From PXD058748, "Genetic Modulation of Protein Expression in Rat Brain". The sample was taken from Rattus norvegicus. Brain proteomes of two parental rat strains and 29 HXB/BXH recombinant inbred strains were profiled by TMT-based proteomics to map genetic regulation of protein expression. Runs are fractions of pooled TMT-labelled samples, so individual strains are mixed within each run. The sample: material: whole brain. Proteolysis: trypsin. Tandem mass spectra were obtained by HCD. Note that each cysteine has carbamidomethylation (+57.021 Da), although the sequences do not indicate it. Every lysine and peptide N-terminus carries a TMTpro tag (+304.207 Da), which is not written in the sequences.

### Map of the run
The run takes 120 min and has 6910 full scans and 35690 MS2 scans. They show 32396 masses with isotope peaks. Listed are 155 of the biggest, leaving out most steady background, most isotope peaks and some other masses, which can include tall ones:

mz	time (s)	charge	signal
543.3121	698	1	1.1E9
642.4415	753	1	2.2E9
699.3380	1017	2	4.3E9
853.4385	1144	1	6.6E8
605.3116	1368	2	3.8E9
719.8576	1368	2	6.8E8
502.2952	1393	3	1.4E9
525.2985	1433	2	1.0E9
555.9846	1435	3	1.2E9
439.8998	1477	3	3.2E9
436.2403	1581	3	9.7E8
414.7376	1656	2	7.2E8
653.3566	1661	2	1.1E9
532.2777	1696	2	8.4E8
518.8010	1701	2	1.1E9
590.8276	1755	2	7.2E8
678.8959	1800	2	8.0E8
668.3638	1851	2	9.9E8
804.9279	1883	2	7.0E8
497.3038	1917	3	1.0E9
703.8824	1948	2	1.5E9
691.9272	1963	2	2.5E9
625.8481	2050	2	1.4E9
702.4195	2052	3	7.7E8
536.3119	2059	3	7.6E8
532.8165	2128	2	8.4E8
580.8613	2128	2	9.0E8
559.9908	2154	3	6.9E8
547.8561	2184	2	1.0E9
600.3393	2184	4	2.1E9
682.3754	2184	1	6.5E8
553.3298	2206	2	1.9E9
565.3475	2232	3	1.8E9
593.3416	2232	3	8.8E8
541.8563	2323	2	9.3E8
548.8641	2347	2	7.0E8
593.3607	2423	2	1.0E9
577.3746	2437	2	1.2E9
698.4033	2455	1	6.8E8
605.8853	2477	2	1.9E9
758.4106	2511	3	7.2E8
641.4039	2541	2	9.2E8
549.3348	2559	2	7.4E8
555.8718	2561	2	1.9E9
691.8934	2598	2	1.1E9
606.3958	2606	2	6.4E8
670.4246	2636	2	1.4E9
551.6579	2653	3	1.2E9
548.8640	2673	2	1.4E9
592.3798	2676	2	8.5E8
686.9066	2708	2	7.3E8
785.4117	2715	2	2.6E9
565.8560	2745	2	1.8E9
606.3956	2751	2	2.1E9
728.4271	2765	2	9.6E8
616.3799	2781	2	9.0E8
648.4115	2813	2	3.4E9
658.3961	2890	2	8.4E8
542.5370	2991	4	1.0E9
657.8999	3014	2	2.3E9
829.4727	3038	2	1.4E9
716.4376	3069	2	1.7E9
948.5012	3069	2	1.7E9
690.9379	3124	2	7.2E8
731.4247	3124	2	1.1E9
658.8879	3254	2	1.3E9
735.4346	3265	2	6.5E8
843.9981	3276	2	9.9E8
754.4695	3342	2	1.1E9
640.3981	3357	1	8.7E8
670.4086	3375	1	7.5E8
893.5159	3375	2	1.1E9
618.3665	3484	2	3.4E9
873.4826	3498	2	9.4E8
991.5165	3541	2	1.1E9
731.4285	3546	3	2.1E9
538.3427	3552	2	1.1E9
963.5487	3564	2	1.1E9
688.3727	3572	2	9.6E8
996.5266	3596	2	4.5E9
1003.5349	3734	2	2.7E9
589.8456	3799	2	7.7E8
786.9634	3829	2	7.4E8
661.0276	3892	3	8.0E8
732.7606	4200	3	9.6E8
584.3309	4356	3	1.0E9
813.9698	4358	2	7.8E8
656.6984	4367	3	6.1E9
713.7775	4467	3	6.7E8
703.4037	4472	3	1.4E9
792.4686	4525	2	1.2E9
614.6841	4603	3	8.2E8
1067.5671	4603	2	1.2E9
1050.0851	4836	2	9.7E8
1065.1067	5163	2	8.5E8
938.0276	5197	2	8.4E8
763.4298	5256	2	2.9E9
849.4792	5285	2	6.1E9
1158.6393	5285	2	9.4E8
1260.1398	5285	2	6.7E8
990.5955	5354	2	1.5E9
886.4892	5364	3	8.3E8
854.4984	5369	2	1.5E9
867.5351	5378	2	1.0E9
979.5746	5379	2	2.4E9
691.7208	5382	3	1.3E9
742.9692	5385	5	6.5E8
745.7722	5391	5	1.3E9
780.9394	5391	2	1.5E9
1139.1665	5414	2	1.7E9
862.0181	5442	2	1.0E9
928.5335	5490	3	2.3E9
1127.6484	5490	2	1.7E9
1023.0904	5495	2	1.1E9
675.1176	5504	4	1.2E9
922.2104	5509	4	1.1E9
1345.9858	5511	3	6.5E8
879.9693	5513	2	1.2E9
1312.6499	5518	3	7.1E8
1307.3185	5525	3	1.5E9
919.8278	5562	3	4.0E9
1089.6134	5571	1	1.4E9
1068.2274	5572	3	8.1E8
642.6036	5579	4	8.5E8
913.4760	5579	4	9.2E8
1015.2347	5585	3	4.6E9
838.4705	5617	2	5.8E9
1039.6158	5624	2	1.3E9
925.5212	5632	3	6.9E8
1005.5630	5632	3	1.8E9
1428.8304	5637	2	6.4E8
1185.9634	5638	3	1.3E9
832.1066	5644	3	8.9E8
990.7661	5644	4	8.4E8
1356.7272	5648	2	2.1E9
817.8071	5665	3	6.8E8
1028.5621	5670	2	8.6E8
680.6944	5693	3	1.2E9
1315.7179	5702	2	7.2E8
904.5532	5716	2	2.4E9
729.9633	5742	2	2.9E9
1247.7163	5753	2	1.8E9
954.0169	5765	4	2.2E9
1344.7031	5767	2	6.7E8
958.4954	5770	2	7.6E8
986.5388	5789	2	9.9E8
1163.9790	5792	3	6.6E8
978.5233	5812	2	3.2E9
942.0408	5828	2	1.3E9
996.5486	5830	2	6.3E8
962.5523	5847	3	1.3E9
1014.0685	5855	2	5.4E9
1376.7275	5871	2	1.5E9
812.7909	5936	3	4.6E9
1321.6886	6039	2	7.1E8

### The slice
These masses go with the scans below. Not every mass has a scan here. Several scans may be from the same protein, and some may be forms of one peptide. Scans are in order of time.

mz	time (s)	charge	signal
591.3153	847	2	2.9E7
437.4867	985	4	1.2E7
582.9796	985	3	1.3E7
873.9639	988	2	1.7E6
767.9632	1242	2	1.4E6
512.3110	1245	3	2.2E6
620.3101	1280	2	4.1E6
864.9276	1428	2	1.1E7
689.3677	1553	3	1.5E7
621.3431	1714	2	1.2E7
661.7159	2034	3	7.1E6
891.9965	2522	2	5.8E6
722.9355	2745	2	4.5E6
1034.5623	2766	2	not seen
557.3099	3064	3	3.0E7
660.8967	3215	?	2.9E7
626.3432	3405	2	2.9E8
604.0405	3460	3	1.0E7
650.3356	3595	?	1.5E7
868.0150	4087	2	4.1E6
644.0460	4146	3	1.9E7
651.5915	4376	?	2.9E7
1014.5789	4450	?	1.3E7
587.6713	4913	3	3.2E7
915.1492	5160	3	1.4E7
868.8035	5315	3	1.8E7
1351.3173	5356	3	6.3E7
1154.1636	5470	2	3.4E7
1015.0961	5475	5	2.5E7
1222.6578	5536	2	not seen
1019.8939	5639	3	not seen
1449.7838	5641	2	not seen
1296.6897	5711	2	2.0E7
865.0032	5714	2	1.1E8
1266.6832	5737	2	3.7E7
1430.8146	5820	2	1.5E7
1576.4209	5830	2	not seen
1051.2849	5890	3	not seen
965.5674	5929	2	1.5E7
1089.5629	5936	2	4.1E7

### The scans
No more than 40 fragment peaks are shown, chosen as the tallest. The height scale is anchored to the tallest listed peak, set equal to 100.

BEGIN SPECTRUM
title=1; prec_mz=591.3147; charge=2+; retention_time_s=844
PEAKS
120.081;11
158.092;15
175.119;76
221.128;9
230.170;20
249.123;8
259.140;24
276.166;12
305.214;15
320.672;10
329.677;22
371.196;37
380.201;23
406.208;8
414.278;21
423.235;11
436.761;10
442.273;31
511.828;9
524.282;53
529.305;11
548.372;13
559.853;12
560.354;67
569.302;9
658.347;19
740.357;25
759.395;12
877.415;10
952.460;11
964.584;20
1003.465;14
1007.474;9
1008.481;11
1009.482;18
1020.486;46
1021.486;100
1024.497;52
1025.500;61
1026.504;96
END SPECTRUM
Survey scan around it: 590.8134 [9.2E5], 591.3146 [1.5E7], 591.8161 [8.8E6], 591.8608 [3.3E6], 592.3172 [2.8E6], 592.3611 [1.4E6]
Interpreted peaks: 120.08: F immonium, 158.09: y1-NH3, 175.12: y1, 259.14: y2-NH3, 276.17: y2, 305.21: cleaved tag, 371.20: b4-H2O²⁺, 380.20: b4²⁺, 406.21: y3-NH3, 414.28: a1, 423.24: y3, 442.27: b1, 524.28: y4, 529.31: b2, 658.35: b3, 740.36: y6, 759.40: b4
Candidate sequences:
1) HSETFTR, near certain
From: COP9 signalosome complex subunit 3 (Cops3, Q68FW9)

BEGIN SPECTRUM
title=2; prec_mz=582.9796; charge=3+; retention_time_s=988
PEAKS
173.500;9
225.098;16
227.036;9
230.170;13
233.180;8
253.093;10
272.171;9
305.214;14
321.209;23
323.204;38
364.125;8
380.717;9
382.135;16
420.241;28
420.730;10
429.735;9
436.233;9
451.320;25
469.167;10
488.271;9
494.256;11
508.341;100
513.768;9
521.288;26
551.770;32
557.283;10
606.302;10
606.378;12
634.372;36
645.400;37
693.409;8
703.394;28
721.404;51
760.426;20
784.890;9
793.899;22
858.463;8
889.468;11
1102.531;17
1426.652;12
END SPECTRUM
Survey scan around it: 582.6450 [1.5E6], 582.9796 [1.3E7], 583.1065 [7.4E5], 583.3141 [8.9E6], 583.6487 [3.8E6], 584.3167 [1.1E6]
Interpreted peaks: 225.10: int SH, 253.09: int DH, 305.21: cleaved tag, 323.20: y3²⁺, 364.13: int HED-H2O, 380.72: y4²⁺, 382.14: int HED, 420.24: b1, 420.73: b5-H2O²⁺, 429.74: b5²⁺, 436.23: y5-H2O²⁺, 451.32: y1, 469.17: int SHED, 494.26: b6²⁺, 508.34: y2, 513.77: y6²⁺, 521.29: b2, 551.77: b7²⁺, 557.28: y7²⁺, 606.38: a3, 634.37: b3, 645.40: y3, 693.41: a4, 703.39: b4-H2O, 721.40: b4, 760.43: y4, 858.46: b5, 889.47: y5, 1102.53: b7
Candidate sequences:
1) DTLSHEDHGK, near certain
From: Serine protease inhibitor A3L (Serpina3l, P05544)

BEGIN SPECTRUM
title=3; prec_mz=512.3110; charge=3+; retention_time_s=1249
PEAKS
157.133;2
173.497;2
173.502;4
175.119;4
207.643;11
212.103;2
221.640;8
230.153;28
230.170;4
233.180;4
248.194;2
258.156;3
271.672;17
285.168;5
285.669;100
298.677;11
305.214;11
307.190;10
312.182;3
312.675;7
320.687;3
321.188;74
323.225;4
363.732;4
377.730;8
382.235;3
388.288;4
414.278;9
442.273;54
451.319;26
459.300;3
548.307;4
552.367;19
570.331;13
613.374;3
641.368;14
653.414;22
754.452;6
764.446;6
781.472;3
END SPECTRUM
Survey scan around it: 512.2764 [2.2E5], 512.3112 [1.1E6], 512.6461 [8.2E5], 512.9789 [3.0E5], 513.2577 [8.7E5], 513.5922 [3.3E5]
Interpreted peaks: 221.64: b1²⁺, 285.67: b2²⁺, 305.21: cleaved tag, 312.18: b3-H2O²⁺, 312.68: b3-NH3²⁺, 321.19: b3²⁺, 377.73: b4²⁺, 382.24: y4-H2O²⁺, 414.28: a1, 442.27: b1, 451.32: y1, 552.37: y2, 570.33: b2, 613.37: a3, 641.37: b3, 653.41: y3, 754.45: b4, 764.45: y4-NH3, 781.47: y4
Candidate sequences:
1) HQALQTTK, near certain
From: C2 calcium-dependent domain containing 5 (C2cd5, A0ABK0LND7)

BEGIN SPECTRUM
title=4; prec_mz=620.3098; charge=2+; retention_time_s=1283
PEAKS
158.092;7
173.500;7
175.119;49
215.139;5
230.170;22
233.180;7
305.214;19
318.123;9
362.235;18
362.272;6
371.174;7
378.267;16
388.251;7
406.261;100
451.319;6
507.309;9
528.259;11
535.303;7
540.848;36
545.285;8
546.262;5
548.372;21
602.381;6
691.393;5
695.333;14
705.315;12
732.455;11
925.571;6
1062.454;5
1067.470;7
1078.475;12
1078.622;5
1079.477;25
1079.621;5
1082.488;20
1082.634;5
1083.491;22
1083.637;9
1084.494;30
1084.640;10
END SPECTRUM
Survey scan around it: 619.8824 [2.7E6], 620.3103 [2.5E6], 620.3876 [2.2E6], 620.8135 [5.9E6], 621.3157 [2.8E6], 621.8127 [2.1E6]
Interpreted peaks: 158.09: y1-NH3, 175.12: y1, 305.21: cleaved tag, 318.12: y2-NH3, 371.17: int CPL, 378.27: a1, 406.26: b1, 507.31: a2, 528.26: y4-NH3, 535.30: b2, 545.29: y4, 695.33: b3, 705.32: y5
Candidate sequences:
1) TECPLCR, very likely
From: Peroxisome biogenesis factor 10 (Pex10, D3ZC81)

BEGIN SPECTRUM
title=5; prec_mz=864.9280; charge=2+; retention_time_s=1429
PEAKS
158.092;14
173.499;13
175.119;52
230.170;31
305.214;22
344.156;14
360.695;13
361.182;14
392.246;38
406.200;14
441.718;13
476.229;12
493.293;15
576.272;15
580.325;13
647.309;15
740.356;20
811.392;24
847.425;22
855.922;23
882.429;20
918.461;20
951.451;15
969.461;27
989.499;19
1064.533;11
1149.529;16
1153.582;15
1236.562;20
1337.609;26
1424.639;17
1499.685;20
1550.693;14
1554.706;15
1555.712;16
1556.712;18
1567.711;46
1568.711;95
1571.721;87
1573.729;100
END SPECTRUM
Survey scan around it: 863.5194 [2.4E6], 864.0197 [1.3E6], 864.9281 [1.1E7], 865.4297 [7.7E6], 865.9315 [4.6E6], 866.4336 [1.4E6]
Interpreted peaks: 158.09: y1-NH3, 175.12: y1, 305.21: cleaved tag, 344.16: y3-NH3, 361.18: y3, 392.25: b1, 493.29: b2, 576.27: y5, 580.33: b3, 647.31: y6, 740.36: b4, 811.39: b5, 847.43: y8, 855.92: precursor-H2O²⁺, 882.43: b6, 918.46: y9, 951.45: b7-H2O, 969.46: b7, 989.50: y10, 1064.53: b8-H2O, 1149.53: y11, 1153.58: b9, 1236.56: y12, 1337.61: y13
Candidate sequences:
1) STSCAASLASQGER, near certain
From: Centrosomal protein 170 (Cep170, A0A0G2K315)

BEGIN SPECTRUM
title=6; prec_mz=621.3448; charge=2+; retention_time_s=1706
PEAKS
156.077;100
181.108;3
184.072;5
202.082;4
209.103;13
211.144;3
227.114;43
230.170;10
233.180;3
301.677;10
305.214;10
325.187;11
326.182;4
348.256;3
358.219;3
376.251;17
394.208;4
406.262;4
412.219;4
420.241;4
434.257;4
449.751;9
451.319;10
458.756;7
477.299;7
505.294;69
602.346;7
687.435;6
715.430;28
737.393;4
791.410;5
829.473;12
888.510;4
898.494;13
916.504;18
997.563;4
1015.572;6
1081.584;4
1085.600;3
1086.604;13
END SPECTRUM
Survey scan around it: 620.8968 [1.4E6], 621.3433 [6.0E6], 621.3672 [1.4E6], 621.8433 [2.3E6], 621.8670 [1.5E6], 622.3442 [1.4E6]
Interpreted peaks: 156.08: y1, 184.07: int NS-H2O, 202.08: int NS, 209.10: y2-H2O, 211.14: int PL, 227.11: y2, 305.21: cleaved tag, 325.19: int PLN, 326.18: y3, 348.26: a1, 376.25: b1, 412.22: int PLNS, 477.30: a2, 505.29: b2, 602.35: b3, 687.44: a4, 715.43: b4, 737.39: y7, 829.47: b5, 888.51: a6, 898.49: b6-H2O, 916.50: b6, 997.56: b7-H2O, 1015.57: b7, 1086.60: b8
Candidate sequences:
1) AEPLNSVAH, near certain
From: U6 snRNA-associated Sm-like protein LSm8 (Lsm8, A6IE42)

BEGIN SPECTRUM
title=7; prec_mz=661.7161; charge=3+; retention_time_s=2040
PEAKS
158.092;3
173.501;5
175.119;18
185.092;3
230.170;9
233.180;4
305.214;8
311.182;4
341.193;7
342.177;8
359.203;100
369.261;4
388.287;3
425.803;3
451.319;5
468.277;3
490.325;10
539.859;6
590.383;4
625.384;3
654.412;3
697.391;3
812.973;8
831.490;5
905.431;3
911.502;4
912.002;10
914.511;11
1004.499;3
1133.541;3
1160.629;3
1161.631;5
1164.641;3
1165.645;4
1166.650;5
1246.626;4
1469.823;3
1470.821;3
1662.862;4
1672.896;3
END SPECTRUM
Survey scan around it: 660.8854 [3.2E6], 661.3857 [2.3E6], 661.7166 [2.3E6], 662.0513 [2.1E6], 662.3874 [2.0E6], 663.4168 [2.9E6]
Interpreted peaks: 158.09: y1-NH3, 175.12: y1, 185.09: int PS, 305.21: cleaved tag, 341.19: y3-H2O, 342.18: y3-NH3, 359.20: y3, 369.26: b1²⁺, 425.80: b2²⁺, 490.33: b3²⁺, 539.86: b4²⁺, 590.38: b5²⁺, 654.41: b6²⁺, 812.97: b9²⁺, 905.43: y8, 1004.50: y9, 1133.54: y10, 1246.63: y11
Candidate sequences:
1) KLEVTQTTDPSR, near certain
From: Seizure 6-like protein 2 (Sez6l2, A6I9J3)

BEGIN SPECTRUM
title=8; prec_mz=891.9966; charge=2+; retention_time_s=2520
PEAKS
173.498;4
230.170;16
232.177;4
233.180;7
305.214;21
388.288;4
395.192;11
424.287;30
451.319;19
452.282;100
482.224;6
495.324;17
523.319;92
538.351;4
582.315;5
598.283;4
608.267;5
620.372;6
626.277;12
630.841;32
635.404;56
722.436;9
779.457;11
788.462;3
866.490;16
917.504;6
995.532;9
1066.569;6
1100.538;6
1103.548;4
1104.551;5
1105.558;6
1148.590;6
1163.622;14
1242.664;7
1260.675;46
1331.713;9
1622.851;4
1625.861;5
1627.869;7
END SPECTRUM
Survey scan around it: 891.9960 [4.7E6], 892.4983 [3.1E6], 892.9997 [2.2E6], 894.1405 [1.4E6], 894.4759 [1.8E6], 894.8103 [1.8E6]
Interpreted peaks: 305.21: cleaved tag, 395.19: int PPAE, 424.29: a1, 451.32: y1, 452.28: b1, 482.22: int PPAES, 495.32: a2, 523.32: b2, 538.35: y2, 582.32: y9²⁺, 620.37: b3, 630.84: y10²⁺, 635.40: y3, 722.44: y4, 779.46: y5, 788.46: b5, 866.49: y6, 917.50: b6, 995.53: y7, 1066.57: y8, 1148.59: b9, 1163.62: y9, 1242.66: y10-H2O, 1260.68: y10, 1331.71: y11
Candidate sequences:
1) FAPPAESGSPSK, near certain
From: Ras association (RalGDS/AF-6) and pleckstrin homology domains 1 (Raph1, A0A8I6A272)

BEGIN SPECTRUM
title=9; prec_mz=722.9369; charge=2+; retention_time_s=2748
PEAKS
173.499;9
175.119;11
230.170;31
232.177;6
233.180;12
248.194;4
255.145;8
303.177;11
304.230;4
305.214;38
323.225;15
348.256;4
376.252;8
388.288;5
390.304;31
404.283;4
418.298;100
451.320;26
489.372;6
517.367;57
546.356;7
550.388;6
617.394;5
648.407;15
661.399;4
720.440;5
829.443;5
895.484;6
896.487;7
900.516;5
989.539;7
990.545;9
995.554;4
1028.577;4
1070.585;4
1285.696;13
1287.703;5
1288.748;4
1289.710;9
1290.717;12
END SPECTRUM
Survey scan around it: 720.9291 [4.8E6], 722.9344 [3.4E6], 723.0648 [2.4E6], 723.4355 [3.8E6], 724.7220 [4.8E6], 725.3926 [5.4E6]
Interpreted peaks: 305.21: cleaved tag, 390.30: a1, 418.30: b1, 451.32: y1, 546.36: b2, 550.39: y2, 895.48: b5
Candidate sequences:
1) IQGYEVK, toss-up
From: Contactin-4 (Cntn4, Q62845), if the peptide is right

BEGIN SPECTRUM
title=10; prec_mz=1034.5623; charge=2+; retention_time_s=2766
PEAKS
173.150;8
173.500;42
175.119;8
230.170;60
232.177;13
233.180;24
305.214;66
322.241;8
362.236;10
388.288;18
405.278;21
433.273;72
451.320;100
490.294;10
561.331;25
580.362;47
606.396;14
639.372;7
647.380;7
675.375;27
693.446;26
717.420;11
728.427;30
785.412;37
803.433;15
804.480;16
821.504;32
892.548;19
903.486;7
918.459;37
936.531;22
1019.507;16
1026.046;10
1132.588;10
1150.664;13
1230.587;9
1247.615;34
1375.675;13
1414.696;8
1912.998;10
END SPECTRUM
Interpreted peaks: 305.21: cleaved tag, 405.28: a1, 433.27: b1, 451.32: y1, 561.33: b2, 580.36: y2, 647.38: a3, 675.38: b3, 693.45: y3, 803.43: b4, 804.48: y4-NH3, 821.50: y4, 918.46: b5, 936.53: y5, 1019.51: b6, 1026.05: precursor-NH3²⁺, 1132.59: b7, 1150.66: y7, 1230.59: b8-NH3, 1247.62: b8, 1375.68: b9
Candidate sequences:
1) QQNQDTLDQLEK, near certain
From: RCG45495, isoform CRA_a (Golga2, A6JU51)

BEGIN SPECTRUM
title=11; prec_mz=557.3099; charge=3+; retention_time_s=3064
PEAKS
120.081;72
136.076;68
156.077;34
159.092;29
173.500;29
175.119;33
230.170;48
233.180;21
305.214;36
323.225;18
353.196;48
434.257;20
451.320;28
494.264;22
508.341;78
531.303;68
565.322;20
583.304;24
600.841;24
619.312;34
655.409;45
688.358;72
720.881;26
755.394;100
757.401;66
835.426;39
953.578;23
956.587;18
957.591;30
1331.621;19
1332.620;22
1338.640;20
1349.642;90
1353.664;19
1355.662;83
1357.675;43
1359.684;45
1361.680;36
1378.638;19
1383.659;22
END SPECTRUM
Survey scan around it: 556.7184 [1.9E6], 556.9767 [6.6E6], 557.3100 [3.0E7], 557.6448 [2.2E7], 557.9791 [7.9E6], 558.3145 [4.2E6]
Interpreted peaks: 120.08: F immonium, 136.08: Y immonium, 305.21: cleaved tag, 353.20: b3²⁺, 434.26: b1, 451.32: y1, 508.34: y2, 655.41: y3, 688.36: b3-NH3, 835.43: b4-NH3
Candidate sequences:
1) ERDFYFGK, near certain
From: Microtubule-associated protein RP/EB family member 2 (Mapre2, Q3B8Q0) (or a close relative)

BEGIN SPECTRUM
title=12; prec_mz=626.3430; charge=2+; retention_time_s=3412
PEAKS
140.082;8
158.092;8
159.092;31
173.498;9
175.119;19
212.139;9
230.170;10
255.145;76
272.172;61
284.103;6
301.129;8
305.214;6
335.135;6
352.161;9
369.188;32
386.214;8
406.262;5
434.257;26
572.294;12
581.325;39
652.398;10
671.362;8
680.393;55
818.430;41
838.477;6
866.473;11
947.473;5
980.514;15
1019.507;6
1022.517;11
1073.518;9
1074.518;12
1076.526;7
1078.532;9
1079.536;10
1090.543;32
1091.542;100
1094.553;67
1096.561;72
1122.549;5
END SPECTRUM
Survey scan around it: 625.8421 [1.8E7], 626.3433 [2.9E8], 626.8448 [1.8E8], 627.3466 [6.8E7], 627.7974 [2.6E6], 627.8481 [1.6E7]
Interpreted peaks: 158.09: y1-NH3, 159.09: W immonium, 175.12: y1, 255.15: y2-NH3, 272.17: y2, 301.13: int WN, 305.21: cleaved tag, 369.19: y3-NH3, 386.21: y3, 406.26: a1, 434.26: b1, 572.29: y4, 581.33: b2, 652.40: a3, 671.36: y5, 680.39: b3, 818.43: y6, 838.48: a4, 866.47: b4, 980.51: b5
Candidate sequences:
1) EFVWNPR, near certain
From: Sodium/potassium-transporting ATPase subunit beta-2 (Atp1b2, P13638)

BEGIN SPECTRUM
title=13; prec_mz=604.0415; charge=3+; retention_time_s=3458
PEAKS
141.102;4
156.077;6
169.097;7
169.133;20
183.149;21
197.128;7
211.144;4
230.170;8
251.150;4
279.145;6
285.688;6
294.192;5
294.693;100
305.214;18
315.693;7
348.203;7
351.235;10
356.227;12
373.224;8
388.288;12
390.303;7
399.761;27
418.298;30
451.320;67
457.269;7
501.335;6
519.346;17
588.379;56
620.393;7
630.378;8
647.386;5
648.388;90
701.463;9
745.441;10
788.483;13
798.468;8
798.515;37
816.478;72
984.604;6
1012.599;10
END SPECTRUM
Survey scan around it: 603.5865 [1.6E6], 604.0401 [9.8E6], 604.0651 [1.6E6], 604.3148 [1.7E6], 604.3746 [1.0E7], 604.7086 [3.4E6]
Interpreted peaks: 141.10: int PA-CO, 169.10: int PA, 169.13: int PV-CO, 183.15: int PI-CO, 197.13: int PV, 211.14: int PI, 251.15: int IH, 294.69: y2²⁺, 305.21: cleaved tag, 348.20: int PIH, 351.24: y3²⁺, 390.30: a1, 399.76: y4²⁺, 418.30: b1, 451.32: y1, 501.34: b2-H2O, 519.35: b2, 588.38: y2, 620.39: a3, 630.38: b3-H2O, 648.39: b3, 701.46: y3, 745.44: b4, 788.48: a5, 798.47: b5-H2O, 798.52: y4, 816.48: b5, 984.60: a7, 1012.60: b7
Candidate sequences:
1) LTEPAPVPIHK, near certain
From: Rab3 GTPase-activating protein catalytic subunit (rCG_46526, A6IBW4)

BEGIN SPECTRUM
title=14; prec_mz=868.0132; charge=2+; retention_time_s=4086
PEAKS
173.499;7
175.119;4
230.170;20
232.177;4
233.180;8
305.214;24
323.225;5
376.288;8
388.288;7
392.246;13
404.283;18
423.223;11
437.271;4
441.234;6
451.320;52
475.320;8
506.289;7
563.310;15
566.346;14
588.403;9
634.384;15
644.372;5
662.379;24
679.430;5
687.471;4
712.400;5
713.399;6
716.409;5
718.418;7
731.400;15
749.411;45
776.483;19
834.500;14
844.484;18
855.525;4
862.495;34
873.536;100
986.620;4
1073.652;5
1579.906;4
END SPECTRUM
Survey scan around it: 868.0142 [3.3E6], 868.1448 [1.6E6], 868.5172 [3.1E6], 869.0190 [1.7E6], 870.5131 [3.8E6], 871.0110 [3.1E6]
Interpreted peaks: 305.21: cleaved tag, 392.25: b1, 423.22: int PPLD, 437.27: y5²⁺, 451.32: y1, 506.29: b2, 563.31: b3, 566.35: y2, 634.38: a4, 644.37: b4-H2O, 662.38: b4, 679.43: y3, 731.40: b5-H2O, 749.41: b5, 776.48: y4, 834.50: a6, 844.48: b6-H2O, 855.53: y5-H2O, 862.50: b6, 873.54: y5, 986.62: y6, 1073.65: y7
Candidate sequences:
1) SNGVSLPPLDK, near certain
From: RCG45495, isoform CRA_a (Golga2, A6JU51)

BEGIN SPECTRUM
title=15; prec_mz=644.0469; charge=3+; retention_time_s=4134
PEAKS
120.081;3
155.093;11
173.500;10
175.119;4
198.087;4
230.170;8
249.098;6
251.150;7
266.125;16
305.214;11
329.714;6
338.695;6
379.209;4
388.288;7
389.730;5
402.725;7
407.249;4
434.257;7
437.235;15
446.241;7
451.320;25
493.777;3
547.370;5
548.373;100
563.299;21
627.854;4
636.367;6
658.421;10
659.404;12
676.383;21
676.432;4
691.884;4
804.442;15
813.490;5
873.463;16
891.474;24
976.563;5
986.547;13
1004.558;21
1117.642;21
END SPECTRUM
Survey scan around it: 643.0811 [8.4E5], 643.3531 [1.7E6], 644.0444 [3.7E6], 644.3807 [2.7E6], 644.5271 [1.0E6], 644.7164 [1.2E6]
Interpreted peaks: 251.15: int LH, 266.13: int HQ, 305.21: cleaved tag, 379.21: int LHQ, 407.25: y4²⁺, 434.26: b1, 451.32: y1, 548.37: y2, 563.30: b2, 627.85: b8²⁺, 658.42: y3-H2O, 659.40: y3-NH3, 676.38: b3, 676.43: y3, 691.88: b9²⁺, 804.44: b4, 813.49: y4, 873.46: b5-H2O, 891.47: b5, 976.56: a6, 986.55: b6-H2O, 1004.56: b6, 1117.64: b7
Candidate sequences:
1) EELQSLLHQPK, near certain
From: Pre-B-cell leukemia transcription factor-interacting protein 1 (Pbxip1, A2VD12)

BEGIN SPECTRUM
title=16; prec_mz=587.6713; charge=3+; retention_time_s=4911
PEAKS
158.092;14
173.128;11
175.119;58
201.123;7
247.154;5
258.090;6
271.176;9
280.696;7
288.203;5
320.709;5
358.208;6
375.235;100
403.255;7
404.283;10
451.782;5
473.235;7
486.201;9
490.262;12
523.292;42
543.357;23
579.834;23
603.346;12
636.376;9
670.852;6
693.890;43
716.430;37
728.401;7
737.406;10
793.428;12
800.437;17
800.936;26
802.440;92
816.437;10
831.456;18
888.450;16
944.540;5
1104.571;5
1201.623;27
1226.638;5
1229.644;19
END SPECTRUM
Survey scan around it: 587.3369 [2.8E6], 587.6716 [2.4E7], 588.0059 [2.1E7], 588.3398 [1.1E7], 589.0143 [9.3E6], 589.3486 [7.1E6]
Interpreted peaks: 158.09: y1-NH3, 173.13: int SL-CO, 175.12: y1, 201.12: int SL, 258.09: int PC, 271.18: y2-NH3, 280.70: b2²⁺, 288.20: y2, 320.71: b3-NH3²⁺, 358.21: y3-NH3, 375.24: y3, 404.28: b1, 473.24: y4-NH3, 486.20: int PCID, 490.26: y4, 523.29: b6²⁺, 543.36: b2-NH3, 579.83: b7²⁺, 603.35: y5, 636.38: b8²⁺, 670.85: y11-NH3²⁺, 693.89: b9²⁺, 716.43: y6, 728.40: b10-H2O²⁺, 737.41: b10²⁺, 800.44: b4-NH3, 831.46: y7, 944.54: y8, 1104.57: y9, 1201.62: y10
Candidate sequences:
1) VRPCIDLIDSLR, near certain
From: Interferon-induced GTP-binding protein Mx1 (Mx1, P18588) (or a close relative)

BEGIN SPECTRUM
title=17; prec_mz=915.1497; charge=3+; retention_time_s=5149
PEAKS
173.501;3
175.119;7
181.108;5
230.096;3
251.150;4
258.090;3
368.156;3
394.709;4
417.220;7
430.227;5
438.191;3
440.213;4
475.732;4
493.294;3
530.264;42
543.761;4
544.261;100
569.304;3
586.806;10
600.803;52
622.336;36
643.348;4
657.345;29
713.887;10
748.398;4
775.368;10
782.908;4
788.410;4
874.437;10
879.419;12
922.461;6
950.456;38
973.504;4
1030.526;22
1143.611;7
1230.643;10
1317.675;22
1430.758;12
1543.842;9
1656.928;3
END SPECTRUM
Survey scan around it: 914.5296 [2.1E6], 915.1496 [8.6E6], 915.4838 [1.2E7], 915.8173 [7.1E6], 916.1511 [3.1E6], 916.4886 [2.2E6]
Interpreted peaks: 175.12: y1, 230.10: int PC-CO, 251.15: int HL, 258.09: int PC, 417.22: y3, 493.29: b2, 544.26: b7²⁺, 600.80: b8²⁺, 622.34: b3, 657.35: b9²⁺, 713.89: b10²⁺, 748.40: b11-H2O²⁺, 775.37: y7, 874.44: y8, 879.42: b5, 922.46: a6, 950.46: b6, 973.50: y9, 1030.53: y10, 1143.61: y11, 1230.64: y12, 1317.68: y13, 1430.76: y14, 1543.84: y15, 1656.93: y16
Candidate sequences:
1) STEPCAHLLISSIGVVGTAEQNR, near certain
From: D-dopachrome decarboxylase (Ddt, P80254)

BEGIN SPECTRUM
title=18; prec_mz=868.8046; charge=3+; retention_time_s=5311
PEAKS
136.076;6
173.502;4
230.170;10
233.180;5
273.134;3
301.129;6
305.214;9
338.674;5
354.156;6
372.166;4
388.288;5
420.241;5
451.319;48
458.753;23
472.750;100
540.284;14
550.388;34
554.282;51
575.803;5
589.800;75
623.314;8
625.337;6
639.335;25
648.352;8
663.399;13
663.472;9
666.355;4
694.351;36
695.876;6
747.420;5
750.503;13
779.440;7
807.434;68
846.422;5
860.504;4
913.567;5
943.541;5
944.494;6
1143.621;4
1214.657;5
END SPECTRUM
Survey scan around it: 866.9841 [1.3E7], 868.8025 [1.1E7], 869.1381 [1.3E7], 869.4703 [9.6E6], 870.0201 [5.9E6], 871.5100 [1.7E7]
Interpreted peaks: 136.08: Y immonium, 273.13: int HY-CO, 301.13: int HY, 305.21: cleaved tag, 372.17: int HYA, 451.32: y1, 472.75: b6²⁺, 550.39: y2, 554.28: b7²⁺, 589.80: b8²⁺, 623.31: b3, 639.34: b9²⁺, 663.47: y3, 666.36: a4, 694.35: b4, 695.88: b10²⁺, 750.50: y4, 779.44: a5, 807.43: b5, 846.42: b13²⁺, 913.57: y5, 944.49: b6, 1143.62: y7, 1214.66: y8
Candidate sequences:
1) GCTALHYAVLADDYSIVK, near certain
From: Mitochondrial disaggregase (Clpb, Q9WTT2)

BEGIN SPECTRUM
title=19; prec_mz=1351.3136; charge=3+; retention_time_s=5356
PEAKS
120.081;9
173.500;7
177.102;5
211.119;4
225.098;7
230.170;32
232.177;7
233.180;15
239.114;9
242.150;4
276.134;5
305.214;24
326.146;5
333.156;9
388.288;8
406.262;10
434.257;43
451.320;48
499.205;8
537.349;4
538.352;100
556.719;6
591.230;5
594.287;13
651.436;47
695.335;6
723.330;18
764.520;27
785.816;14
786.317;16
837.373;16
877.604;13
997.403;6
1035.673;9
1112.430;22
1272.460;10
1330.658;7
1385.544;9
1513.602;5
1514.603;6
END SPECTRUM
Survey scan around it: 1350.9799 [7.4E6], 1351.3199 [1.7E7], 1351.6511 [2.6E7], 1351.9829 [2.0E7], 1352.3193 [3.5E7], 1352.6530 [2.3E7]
Interpreted peaks: 120.08: F immonium, 211.12: int TH-CO, 225.10: int HS, 239.11: int TH, 242.15: int LQ, 276.13: int FQ, 305.21: cleaved tag, 326.15: int THS, 333.16: int QGF, 406.26: a1, 434.26: b1, 451.32: y1, 538.35: y2, 594.29: b2, 651.44: y3, 695.34: a3, 723.33: b3, 764.52: y4, 837.37: b4, 877.60: y5, 997.40: b5, 1035.67: y7, 1112.43: b6, 1272.46: b7, 1385.54: b8, 1513.60: b9, 1514.60: b9 M+1
Candidate sequences:
1) ECENCDCLQGFQLTHSLGGGTGSGM[Oxidation]GTLLISK, very likely
From: Tubulin beta-3 chain (Tubb3, Q4QRB4)

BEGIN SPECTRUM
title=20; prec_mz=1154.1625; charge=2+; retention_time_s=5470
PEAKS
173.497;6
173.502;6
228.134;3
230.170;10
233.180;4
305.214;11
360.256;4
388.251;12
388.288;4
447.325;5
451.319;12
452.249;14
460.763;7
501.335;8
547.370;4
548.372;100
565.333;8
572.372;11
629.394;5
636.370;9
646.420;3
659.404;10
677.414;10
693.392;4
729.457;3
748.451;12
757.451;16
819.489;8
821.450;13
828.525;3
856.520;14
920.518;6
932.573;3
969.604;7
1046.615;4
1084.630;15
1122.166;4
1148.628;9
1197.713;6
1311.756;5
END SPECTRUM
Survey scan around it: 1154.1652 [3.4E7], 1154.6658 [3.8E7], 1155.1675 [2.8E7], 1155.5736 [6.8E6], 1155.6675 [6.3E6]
Interpreted peaks: 228.13: int QV, 305.21: cleaved tag, 451.32: y1, 452.25: b1, 501.34: b2-CH4SO, 548.37: y2, 565.33: b2, 572.37: b3-CH4SO, 629.39: b4-CH4SO, 636.37: b3, 659.40: y3-H2O, 677.41: y3, 693.39: b4, 748.45: y4, 757.45: b5-CH4SO, 819.49: y5, 821.45: b5, 856.52: b6-CH4SO, 920.52: b6, 932.57: y6, 969.60: b7-CH4SO, 1046.62: y7, 1084.63: b8-CH4SO, 1122.17: precursor-CH4SO²⁺, 1148.63: b8, 1197.71: b9-CH4SO, 1311.76: b10-CH4SO
Candidate sequences:
1) M[Oxidation]IAGQVLDINLAAEPK, near certain
From: Heterogeneous nuclear ribonucleoprotein C (Hnrnpc, G3V9R8)

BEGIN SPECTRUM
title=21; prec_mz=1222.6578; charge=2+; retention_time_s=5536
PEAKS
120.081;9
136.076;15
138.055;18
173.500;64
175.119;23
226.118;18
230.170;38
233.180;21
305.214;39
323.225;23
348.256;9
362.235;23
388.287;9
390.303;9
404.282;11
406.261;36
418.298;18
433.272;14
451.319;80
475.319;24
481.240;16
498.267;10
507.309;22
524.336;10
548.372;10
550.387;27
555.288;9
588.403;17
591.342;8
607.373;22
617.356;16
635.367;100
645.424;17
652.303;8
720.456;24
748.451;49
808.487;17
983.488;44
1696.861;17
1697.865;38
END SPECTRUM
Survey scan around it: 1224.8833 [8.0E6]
Interpreted peaks: 120.08: F immonium, 175.12: y1, 305.21: cleaved tag, 406.26: b1, 481.24: y4-NH3, 498.27: y4, 507.31: b2, 555.29: y5, 607.37: a3, 617.36: b3-H2O, 635.37: b3, 652.30: y6-NH3, 720.46: a4, 748.45: b4, 983.49: y9, 1696.86: y15
Candidate sequences:
1) TTQIPQFILDNSLNGPPER, very likely
From: RNA helicase (Dhx57, A0A0G2JZH9)

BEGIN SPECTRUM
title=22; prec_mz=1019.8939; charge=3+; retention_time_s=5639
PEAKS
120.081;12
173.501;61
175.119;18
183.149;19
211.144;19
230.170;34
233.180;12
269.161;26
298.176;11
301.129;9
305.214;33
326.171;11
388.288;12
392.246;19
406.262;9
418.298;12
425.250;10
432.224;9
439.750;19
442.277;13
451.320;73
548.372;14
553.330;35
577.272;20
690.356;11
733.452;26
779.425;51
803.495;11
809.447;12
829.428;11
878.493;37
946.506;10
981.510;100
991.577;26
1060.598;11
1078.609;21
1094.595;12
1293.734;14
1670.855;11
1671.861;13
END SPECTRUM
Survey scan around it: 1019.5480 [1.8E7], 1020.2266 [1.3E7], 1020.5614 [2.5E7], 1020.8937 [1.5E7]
Interpreted peaks: 120.08: F immonium, 175.12: y1, 183.15: int PL-CO, 211.14: int PL, 298.18: int ISP, 305.21: cleaved tag, 326.17: int PEV, 406.26: b1, 425.25: y4-NH3, 442.28: y4, 553.33: b2, 577.27: int PLDNH, 690.36: int PLDNHI, 779.43: b4, 878.49: b5, 981.51: y9, 991.58: b6, 1060.60: b7-H2O, 1078.61: b7, 1094.60: y10, 1670.86: y15, 1671.86: y15 M+1
Candidate sequences:
1) TFPEVISPLVPLDNHIPENAQPGIR, very likely
From: Syndecan-4 (Sdc4, P34901)

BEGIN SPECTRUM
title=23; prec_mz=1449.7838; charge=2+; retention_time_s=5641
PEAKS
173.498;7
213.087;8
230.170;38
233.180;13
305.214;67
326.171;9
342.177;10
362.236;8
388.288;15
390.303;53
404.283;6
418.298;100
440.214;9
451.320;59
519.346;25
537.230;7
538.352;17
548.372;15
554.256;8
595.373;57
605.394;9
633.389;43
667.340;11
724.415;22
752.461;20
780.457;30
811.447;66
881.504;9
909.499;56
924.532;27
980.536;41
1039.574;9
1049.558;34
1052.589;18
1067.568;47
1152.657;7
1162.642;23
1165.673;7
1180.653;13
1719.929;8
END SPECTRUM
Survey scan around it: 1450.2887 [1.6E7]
Interpreted peaks: 213.09: int PD, 305.21: cleaved tag, 326.17: int LPD, 342.18: int INN, 390.30: a1, 418.30: b1, 440.21: int PDIN, 451.32: y1, 519.35: b2, 538.35: y2, 554.26: int PDINN, 595.37: y3, 605.39: a3, 633.39: b3, 667.34: int PDINNL, 724.42: y4, 752.46: a4, 780.46: b4, 811.45: y5, 881.50: a5, 909.50: b5, 924.53: y6, 980.54: b6, 1039.57: a7, 1049.56: b7-H2O, 1052.59: y7, 1067.57: b7, 1152.66: a8, 1162.64: b8-H2O, 1165.67: y8, 1180.65: b8
Candidate sequences:
1) ITNFEASLPDINNLQISEGSK, near certain
From: FRY microtubule binding protein (Fry, A0A096MKB4)

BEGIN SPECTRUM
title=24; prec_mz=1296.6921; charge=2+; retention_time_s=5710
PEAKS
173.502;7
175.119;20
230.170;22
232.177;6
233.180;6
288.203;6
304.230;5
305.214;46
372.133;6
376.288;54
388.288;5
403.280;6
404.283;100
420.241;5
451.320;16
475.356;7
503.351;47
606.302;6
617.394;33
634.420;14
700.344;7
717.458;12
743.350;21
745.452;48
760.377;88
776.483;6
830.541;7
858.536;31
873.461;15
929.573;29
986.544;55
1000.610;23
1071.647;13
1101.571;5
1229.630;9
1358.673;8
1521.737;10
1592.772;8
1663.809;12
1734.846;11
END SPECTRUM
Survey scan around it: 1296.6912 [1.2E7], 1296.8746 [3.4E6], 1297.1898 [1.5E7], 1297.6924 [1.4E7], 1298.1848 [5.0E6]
Interpreted peaks: 175.12: y1, 288.20: y2, 305.21: cleaved tag, 372.13: int PGGC, 376.29: a1, 404.28: b1, 475.36: a2, 503.35: b2, 606.30: y5, 617.39: b3, 717.46: a4, 743.35: y7-NH3, 745.45: b4, 760.38: y7, 830.54: a5, 858.54: b5, 873.46: y8, 929.57: b6, 986.54: y9, 1000.61: b7, 1071.65: b8, 1101.57: y10, 1229.63: y11, 1358.67: y12, 1521.74: y13, 1592.77: y14, 1663.81: y15, 1734.85: y16
Candidate sequences:
1) VVNQLAAAYEQDLLPGGCTLR, near certain
From: Mitochondrial disaggregase (Clpb, Q9WTT2)

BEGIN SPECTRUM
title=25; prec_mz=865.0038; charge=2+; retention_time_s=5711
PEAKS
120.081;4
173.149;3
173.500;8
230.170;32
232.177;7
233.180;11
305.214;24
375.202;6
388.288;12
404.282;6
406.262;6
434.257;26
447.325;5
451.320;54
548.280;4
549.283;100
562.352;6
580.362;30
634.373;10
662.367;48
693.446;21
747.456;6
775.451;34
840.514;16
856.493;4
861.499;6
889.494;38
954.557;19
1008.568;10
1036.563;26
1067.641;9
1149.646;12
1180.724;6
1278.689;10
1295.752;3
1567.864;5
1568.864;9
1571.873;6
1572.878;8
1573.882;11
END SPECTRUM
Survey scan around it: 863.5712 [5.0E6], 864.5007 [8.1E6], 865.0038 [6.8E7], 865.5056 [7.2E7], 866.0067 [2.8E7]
Interpreted peaks: 120.08: F immonium, 305.21: cleaved tag, 375.20: int LNF, 406.26: a1, 434.26: b1, 451.32: y1, 549.28: b2, 562.35: y2-H2O, 580.36: y2, 634.37: a3, 662.37: b3, 693.45: y3, 747.46: a4, 775.45: b4, 840.51: y4, 856.49: precursor-NH3²⁺, 861.50: a5, 889.49: b5, 954.56: y5, 1008.57: a6, 1036.56: b6, 1067.64: y6, 1149.65: b7, 1180.72: y7, 1278.69: b8, 1295.75: y8
Candidate sequences:
1) EDILNFLEK, near certain
From: Dihydrolipoamide acetyltransferase component of pyruvate dehydrogenase complex (Dbt, F7EMY8)

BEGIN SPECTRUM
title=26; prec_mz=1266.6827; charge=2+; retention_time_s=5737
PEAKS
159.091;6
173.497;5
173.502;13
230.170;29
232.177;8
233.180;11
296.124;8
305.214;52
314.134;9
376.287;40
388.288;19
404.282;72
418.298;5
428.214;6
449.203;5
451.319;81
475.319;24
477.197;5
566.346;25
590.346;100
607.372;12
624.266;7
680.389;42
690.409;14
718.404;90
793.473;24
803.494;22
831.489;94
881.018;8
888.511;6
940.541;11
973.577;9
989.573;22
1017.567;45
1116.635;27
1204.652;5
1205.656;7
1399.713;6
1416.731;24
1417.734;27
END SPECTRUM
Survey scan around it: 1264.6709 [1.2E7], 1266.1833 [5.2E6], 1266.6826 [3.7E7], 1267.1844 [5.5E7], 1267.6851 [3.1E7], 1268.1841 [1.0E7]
Interpreted peaks: 159.09: W immonium, 296.12: int PDT-H2O, 305.21: cleaved tag, 314.13: int PDT, 376.29: a1, 404.28: b1, 428.21: int ADQL, 451.32: y1, 475.32: b2, 477.20: int PDTY, 566.35: y2, 590.35: b3, 624.27: int PDTYF, 680.39: y3, 690.41: a4, 718.40: b4, 793.47: y4, 803.49: a5, 831.49: b5, 940.54: y5, 989.57: a6, 1017.57: b6, 1116.64: b7, 1204.65: y7, 1205.66: y7 M+1, 1399.71: y9-NH3, 1416.73: y9, 1417.73: y9 M+1
Candidate sequences:
1) VADQLWVPDTYFLNDK, near certain
From: Gamma-aminobutyric acid receptor subunit beta-2 (Gabrb2, P63138) (or a close relative)

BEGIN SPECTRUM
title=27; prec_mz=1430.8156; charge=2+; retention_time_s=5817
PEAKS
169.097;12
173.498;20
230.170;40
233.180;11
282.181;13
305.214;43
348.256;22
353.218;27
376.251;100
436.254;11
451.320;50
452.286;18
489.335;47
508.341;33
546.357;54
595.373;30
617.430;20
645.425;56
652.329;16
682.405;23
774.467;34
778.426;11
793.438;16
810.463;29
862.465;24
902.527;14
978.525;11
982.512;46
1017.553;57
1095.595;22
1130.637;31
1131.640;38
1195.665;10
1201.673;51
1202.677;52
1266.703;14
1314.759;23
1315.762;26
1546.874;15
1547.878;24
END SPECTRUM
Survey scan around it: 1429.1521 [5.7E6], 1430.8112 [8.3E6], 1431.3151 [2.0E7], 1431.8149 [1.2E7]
Interpreted peaks: 169.10: int PA, 282.18: int ALP, 305.21: cleaved tag, 348.26: a1, 353.22: int ALPA, 376.25: b1, 451.32: y1, 452.29: int PAIAV, 489.34: b2, 508.34: y2, 546.36: b3, 595.37: y3, 617.43: a4, 645.43: b4, 682.41: y4, 774.47: b5, 793.44: y5-NH3, 810.46: y5, 902.53: b6, 982.51: y7, 1017.55: b7, 1095.60: y8, 1130.64: b8, 1131.64: b8 M+1, 1201.67: b9, 1202.68: b9 M+1, 1314.76: b10, 1315.76: b10 M+1, 1546.87: y13, 1547.88: y13 M+1
Candidate sequences:
1) ALGVEQDLALPAIAVIGDQSSGK, near certain
From: Interferon-induced GTP-binding protein Mx1 (Mx1, P18588) (or a close relative)

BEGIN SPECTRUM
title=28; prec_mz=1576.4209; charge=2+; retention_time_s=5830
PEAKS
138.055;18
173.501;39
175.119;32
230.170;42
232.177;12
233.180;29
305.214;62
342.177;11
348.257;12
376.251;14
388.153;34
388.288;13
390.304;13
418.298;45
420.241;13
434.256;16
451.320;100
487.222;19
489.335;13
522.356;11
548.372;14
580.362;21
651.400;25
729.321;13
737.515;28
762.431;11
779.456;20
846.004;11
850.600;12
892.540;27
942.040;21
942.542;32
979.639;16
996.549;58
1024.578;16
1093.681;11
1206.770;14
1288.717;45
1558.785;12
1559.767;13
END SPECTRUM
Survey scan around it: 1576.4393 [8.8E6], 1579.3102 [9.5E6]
Interpreted peaks: 305.21: cleaved tag, 451.32: y1, 580.36: y2, 651.40: y3, 737.52: b1, 762.43: y4-NH3, 779.46: y4, 846.00: b10²⁺, 850.60: b2, 892.54: y5, 979.64: b3, 1024.58: b13²⁺, 1093.68: b4, 1206.77: b5
Candidate sequences:
1) KLENLLQGGEVEEVILQAEK, near certain
From: NADH dehydrogenase [ubiquinone] 1 alpha subcomplex subunit 5 (Ndufa5, Q63362)

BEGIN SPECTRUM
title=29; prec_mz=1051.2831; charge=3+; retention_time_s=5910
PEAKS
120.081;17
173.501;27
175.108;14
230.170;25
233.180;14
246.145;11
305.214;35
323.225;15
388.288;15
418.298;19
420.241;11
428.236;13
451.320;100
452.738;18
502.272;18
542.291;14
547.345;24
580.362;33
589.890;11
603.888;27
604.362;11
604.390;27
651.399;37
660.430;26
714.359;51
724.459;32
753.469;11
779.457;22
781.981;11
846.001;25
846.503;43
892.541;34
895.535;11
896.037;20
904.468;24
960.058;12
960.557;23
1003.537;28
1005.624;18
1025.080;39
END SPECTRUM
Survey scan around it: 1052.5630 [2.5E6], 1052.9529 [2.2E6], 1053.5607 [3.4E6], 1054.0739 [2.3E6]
Same neutral mass as scan 28, at another charge. Shared peaks include that scan's b10²⁺, y1, y2, y3, y4 and y5.
Interpreted peaks: 305.21: cleaved tag, 451.32: y1, 547.35: b4²⁺, 580.36: y2, 603.89: b5²⁺, 604.39: b5²⁺ M+1, 651.40: y3, 660.43: b6²⁺, 724.46: b7²⁺, 779.46: y4, 846.00: b10²⁺, 846.50: b10²⁺ M+1, 892.54: y5, 895.54: b11²⁺, 896.04: b11²⁺ M+1, 960.06: b12²⁺, 960.56: b12²⁺ M+1, 1005.62: y6
Candidate sequences:
1) KLENLLQGGEVEEVILQAEK, near certain
From: NADH dehydrogenase [ubiquinone] 1 alpha subcomplex subunit 5 (Ndufa5, Q63362)

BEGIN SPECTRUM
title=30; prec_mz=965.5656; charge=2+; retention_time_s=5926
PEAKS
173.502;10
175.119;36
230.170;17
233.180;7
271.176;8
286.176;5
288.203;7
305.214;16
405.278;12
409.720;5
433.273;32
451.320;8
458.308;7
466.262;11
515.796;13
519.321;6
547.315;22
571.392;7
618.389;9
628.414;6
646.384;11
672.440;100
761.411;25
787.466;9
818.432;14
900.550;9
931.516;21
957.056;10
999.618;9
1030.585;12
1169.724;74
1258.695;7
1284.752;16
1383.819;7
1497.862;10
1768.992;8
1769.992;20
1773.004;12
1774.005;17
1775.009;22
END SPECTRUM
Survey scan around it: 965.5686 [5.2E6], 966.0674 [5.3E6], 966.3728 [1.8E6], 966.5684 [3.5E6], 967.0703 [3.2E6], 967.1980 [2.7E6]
Interpreted peaks: 175.12: y1, 271.18: y2-NH3, 286.18: int TLA, 288.20: y2, 305.21: cleaved tag, 405.28: a1, 433.27: b1, 458.31: y4, 519.32: a2, 547.32: b2, 571.39: y5, 618.39: a3, 646.38: b3, 672.44: y6, 761.41: b4, 787.47: y7, 818.43: b5, 900.55: y8, 931.52: b6, 957.06: precursor-NH3²⁺, 999.62: y9, 1030.59: b7, 1169.72: y11, 1258.70: b9, 1284.75: y12, 1383.82: y13, 1497.86: y14
Candidate sequences:
1) QNVDGLVLDTLAVIR, near certain
From: Ring finger and SPRY domain containing 1 (Rspry1, A0A0G2K1G4)

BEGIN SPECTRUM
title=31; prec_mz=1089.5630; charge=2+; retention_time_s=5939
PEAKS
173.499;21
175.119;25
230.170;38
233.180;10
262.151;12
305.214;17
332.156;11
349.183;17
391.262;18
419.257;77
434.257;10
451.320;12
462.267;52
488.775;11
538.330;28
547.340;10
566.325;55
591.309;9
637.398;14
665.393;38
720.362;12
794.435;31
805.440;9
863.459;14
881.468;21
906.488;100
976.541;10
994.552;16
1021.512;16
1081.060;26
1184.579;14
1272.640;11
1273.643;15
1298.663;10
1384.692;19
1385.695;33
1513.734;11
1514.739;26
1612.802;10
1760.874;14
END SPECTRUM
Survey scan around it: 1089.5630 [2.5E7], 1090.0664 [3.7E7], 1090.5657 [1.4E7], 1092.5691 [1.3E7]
Interpreted peaks: 175.12: y1, 262.15: y2, 305.21: cleaved tag, 332.16: y3-NH3, 349.18: y3, 391.26: a1, 419.26: b1, 462.27: y4, 538.33: a2, 566.33: b2, 591.31: y5, 637.40: a3, 665.39: b3, 794.44: b4, 805.44: y7, 863.46: b5-H2O, 881.47: b5, 906.49: y8, 976.54: b6-H2O, 994.55: b6, 1021.51: y9, 1081.06: precursor-NH3²⁺, 1184.58: y10, 1272.64: b8, 1273.64: b8 M+1, 1384.69: y12, 1513.73: y13, 1612.80: y14
Candidate sequences:
1) NFVESLYDTTLELSSR, near certain
From: FRY microtubule binding protein (Fry, A0A096MKB4)

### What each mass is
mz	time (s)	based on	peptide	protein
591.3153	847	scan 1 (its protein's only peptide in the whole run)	HSETFTR	Cops3 (rests on one peptide)
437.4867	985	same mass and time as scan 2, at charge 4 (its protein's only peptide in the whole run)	DTLSHEDHGK	Serpina3l (rests on one peptide)
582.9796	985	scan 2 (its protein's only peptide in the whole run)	DTLSHEDHGK	Serpina3l (rests on one peptide)
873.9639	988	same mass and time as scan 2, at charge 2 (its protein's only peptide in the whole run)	DTLSHEDHGK	Serpina3l (rests on one peptide)
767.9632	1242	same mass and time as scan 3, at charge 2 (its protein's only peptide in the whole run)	HQALQTTK	C2cd5 (rests on one peptide)
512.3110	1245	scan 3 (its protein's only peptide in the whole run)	HQALQTTK	C2cd5 (rests on one peptide)
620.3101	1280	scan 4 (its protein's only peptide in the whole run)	TECPLCR	Pex10 (rests on one peptide)
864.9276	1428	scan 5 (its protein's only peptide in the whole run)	STSCAASLASQGER	Cep170 (rests on one peptide)
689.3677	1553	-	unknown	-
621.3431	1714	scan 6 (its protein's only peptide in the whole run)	AEPLNSVAH	Lsm8 (rests on one peptide)
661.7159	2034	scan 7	KLEVTQTTDPSR	Sez6l2
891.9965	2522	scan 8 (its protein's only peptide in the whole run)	FAPPAESGSPSK	Raph1 (rests on one peptide)
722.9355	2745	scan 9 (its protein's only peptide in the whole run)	IQGYEVK (uncertain)	Cntn4, if the peptide is right (rests on one peptide)
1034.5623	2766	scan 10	QQNQDTLDQLEK	Golga2
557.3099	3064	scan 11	ERDFYFGK	Mapre2 (or a close relative)
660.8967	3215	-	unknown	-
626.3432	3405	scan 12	EFVWNPR	Atp1b2
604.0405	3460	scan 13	LTEPAPVPIHK	Rab3 GTPase-activating protein catalytic subunit (A6IBW4)
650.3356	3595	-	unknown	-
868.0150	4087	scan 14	SNGVSLPPLDK	Golga2
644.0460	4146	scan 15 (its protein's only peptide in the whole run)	EELQSLLHQPK	Pbxip1 (rests on one peptide)
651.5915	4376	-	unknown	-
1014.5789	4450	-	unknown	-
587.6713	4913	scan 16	VRPCIDLIDSLR	Mx1 (or a close relative)
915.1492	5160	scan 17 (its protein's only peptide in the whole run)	STEPCAHLLISSIGVVGTAEQNR	Ddt (rests on one peptide)
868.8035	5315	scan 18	GCTALHYAVLADDYSIVK	Clpb
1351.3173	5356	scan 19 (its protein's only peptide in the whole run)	ECENCDCLQGFQLTHSLGGGTGSGM[Oxidation]GTLLISK	Tubb3 (rests on one peptide)
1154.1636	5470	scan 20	M[Oxidation]IAGQVLDINLAAEPK	Hnrnpc
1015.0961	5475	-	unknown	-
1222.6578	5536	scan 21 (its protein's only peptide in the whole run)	TTQIPQFILDNSLNGPPER	Dhx57 (rests on one peptide)
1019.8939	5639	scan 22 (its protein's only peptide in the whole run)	TFPEVISPLVPLDNHIPENAQPGIR	Sdc4 (rests on one peptide)
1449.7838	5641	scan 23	ITNFEASLPDINNLQISEGSK	Fry
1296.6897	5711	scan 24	VVNQLAAAYEQDLLPGGCTLR	Clpb
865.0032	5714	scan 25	EDILNFLEK	Dbt
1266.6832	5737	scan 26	VADQLWVPDTYFLNDK	Gabrb2 (or a close relative)
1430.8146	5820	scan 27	ALGVEQDLALPAIAVIGDQSSGK	Mx1 (or a close relative)
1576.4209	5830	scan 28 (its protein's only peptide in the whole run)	KLENLLQGGEVEEVILQAEK	Ndufa5 (rests on one peptide)
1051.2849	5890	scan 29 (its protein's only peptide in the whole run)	KLENLLQGGEVEEVILQAEK	Ndufa5 (rests on one peptide)
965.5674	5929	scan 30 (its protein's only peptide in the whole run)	QNVDGLVLDTLAVIR	Rspry1 (rests on one peptide)
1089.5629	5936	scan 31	NFVESLYDTTLELSSR	Fry

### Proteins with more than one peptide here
- Scans 10 and 14: 2 peptides of RCG45495, isoform CRA_a (Golga2, A6JU51). These scans cover residues 84-94 and 212-223 of its 1055 residues.
- Scans 16 and 27: 2 peptides of Interferon-induced GTP-binding protein Mx1 (Mx1, P18588). These scans cover residues 40-74 of its 652 residues. Each could also come from a close relative.
- Scans 18 and 24: 2 peptides of Mitochondrial disaggregase (Clpb, Q9WTT2). These scans cover residues 236-253 and 600-620 of its 677 residues.
- Scans 23 and 31: 2 peptides of FRY microtubule binding protein (Fry, A0A096MKB4). These scans cover residues 384-399 and 2616-2636 of its 3056 residues.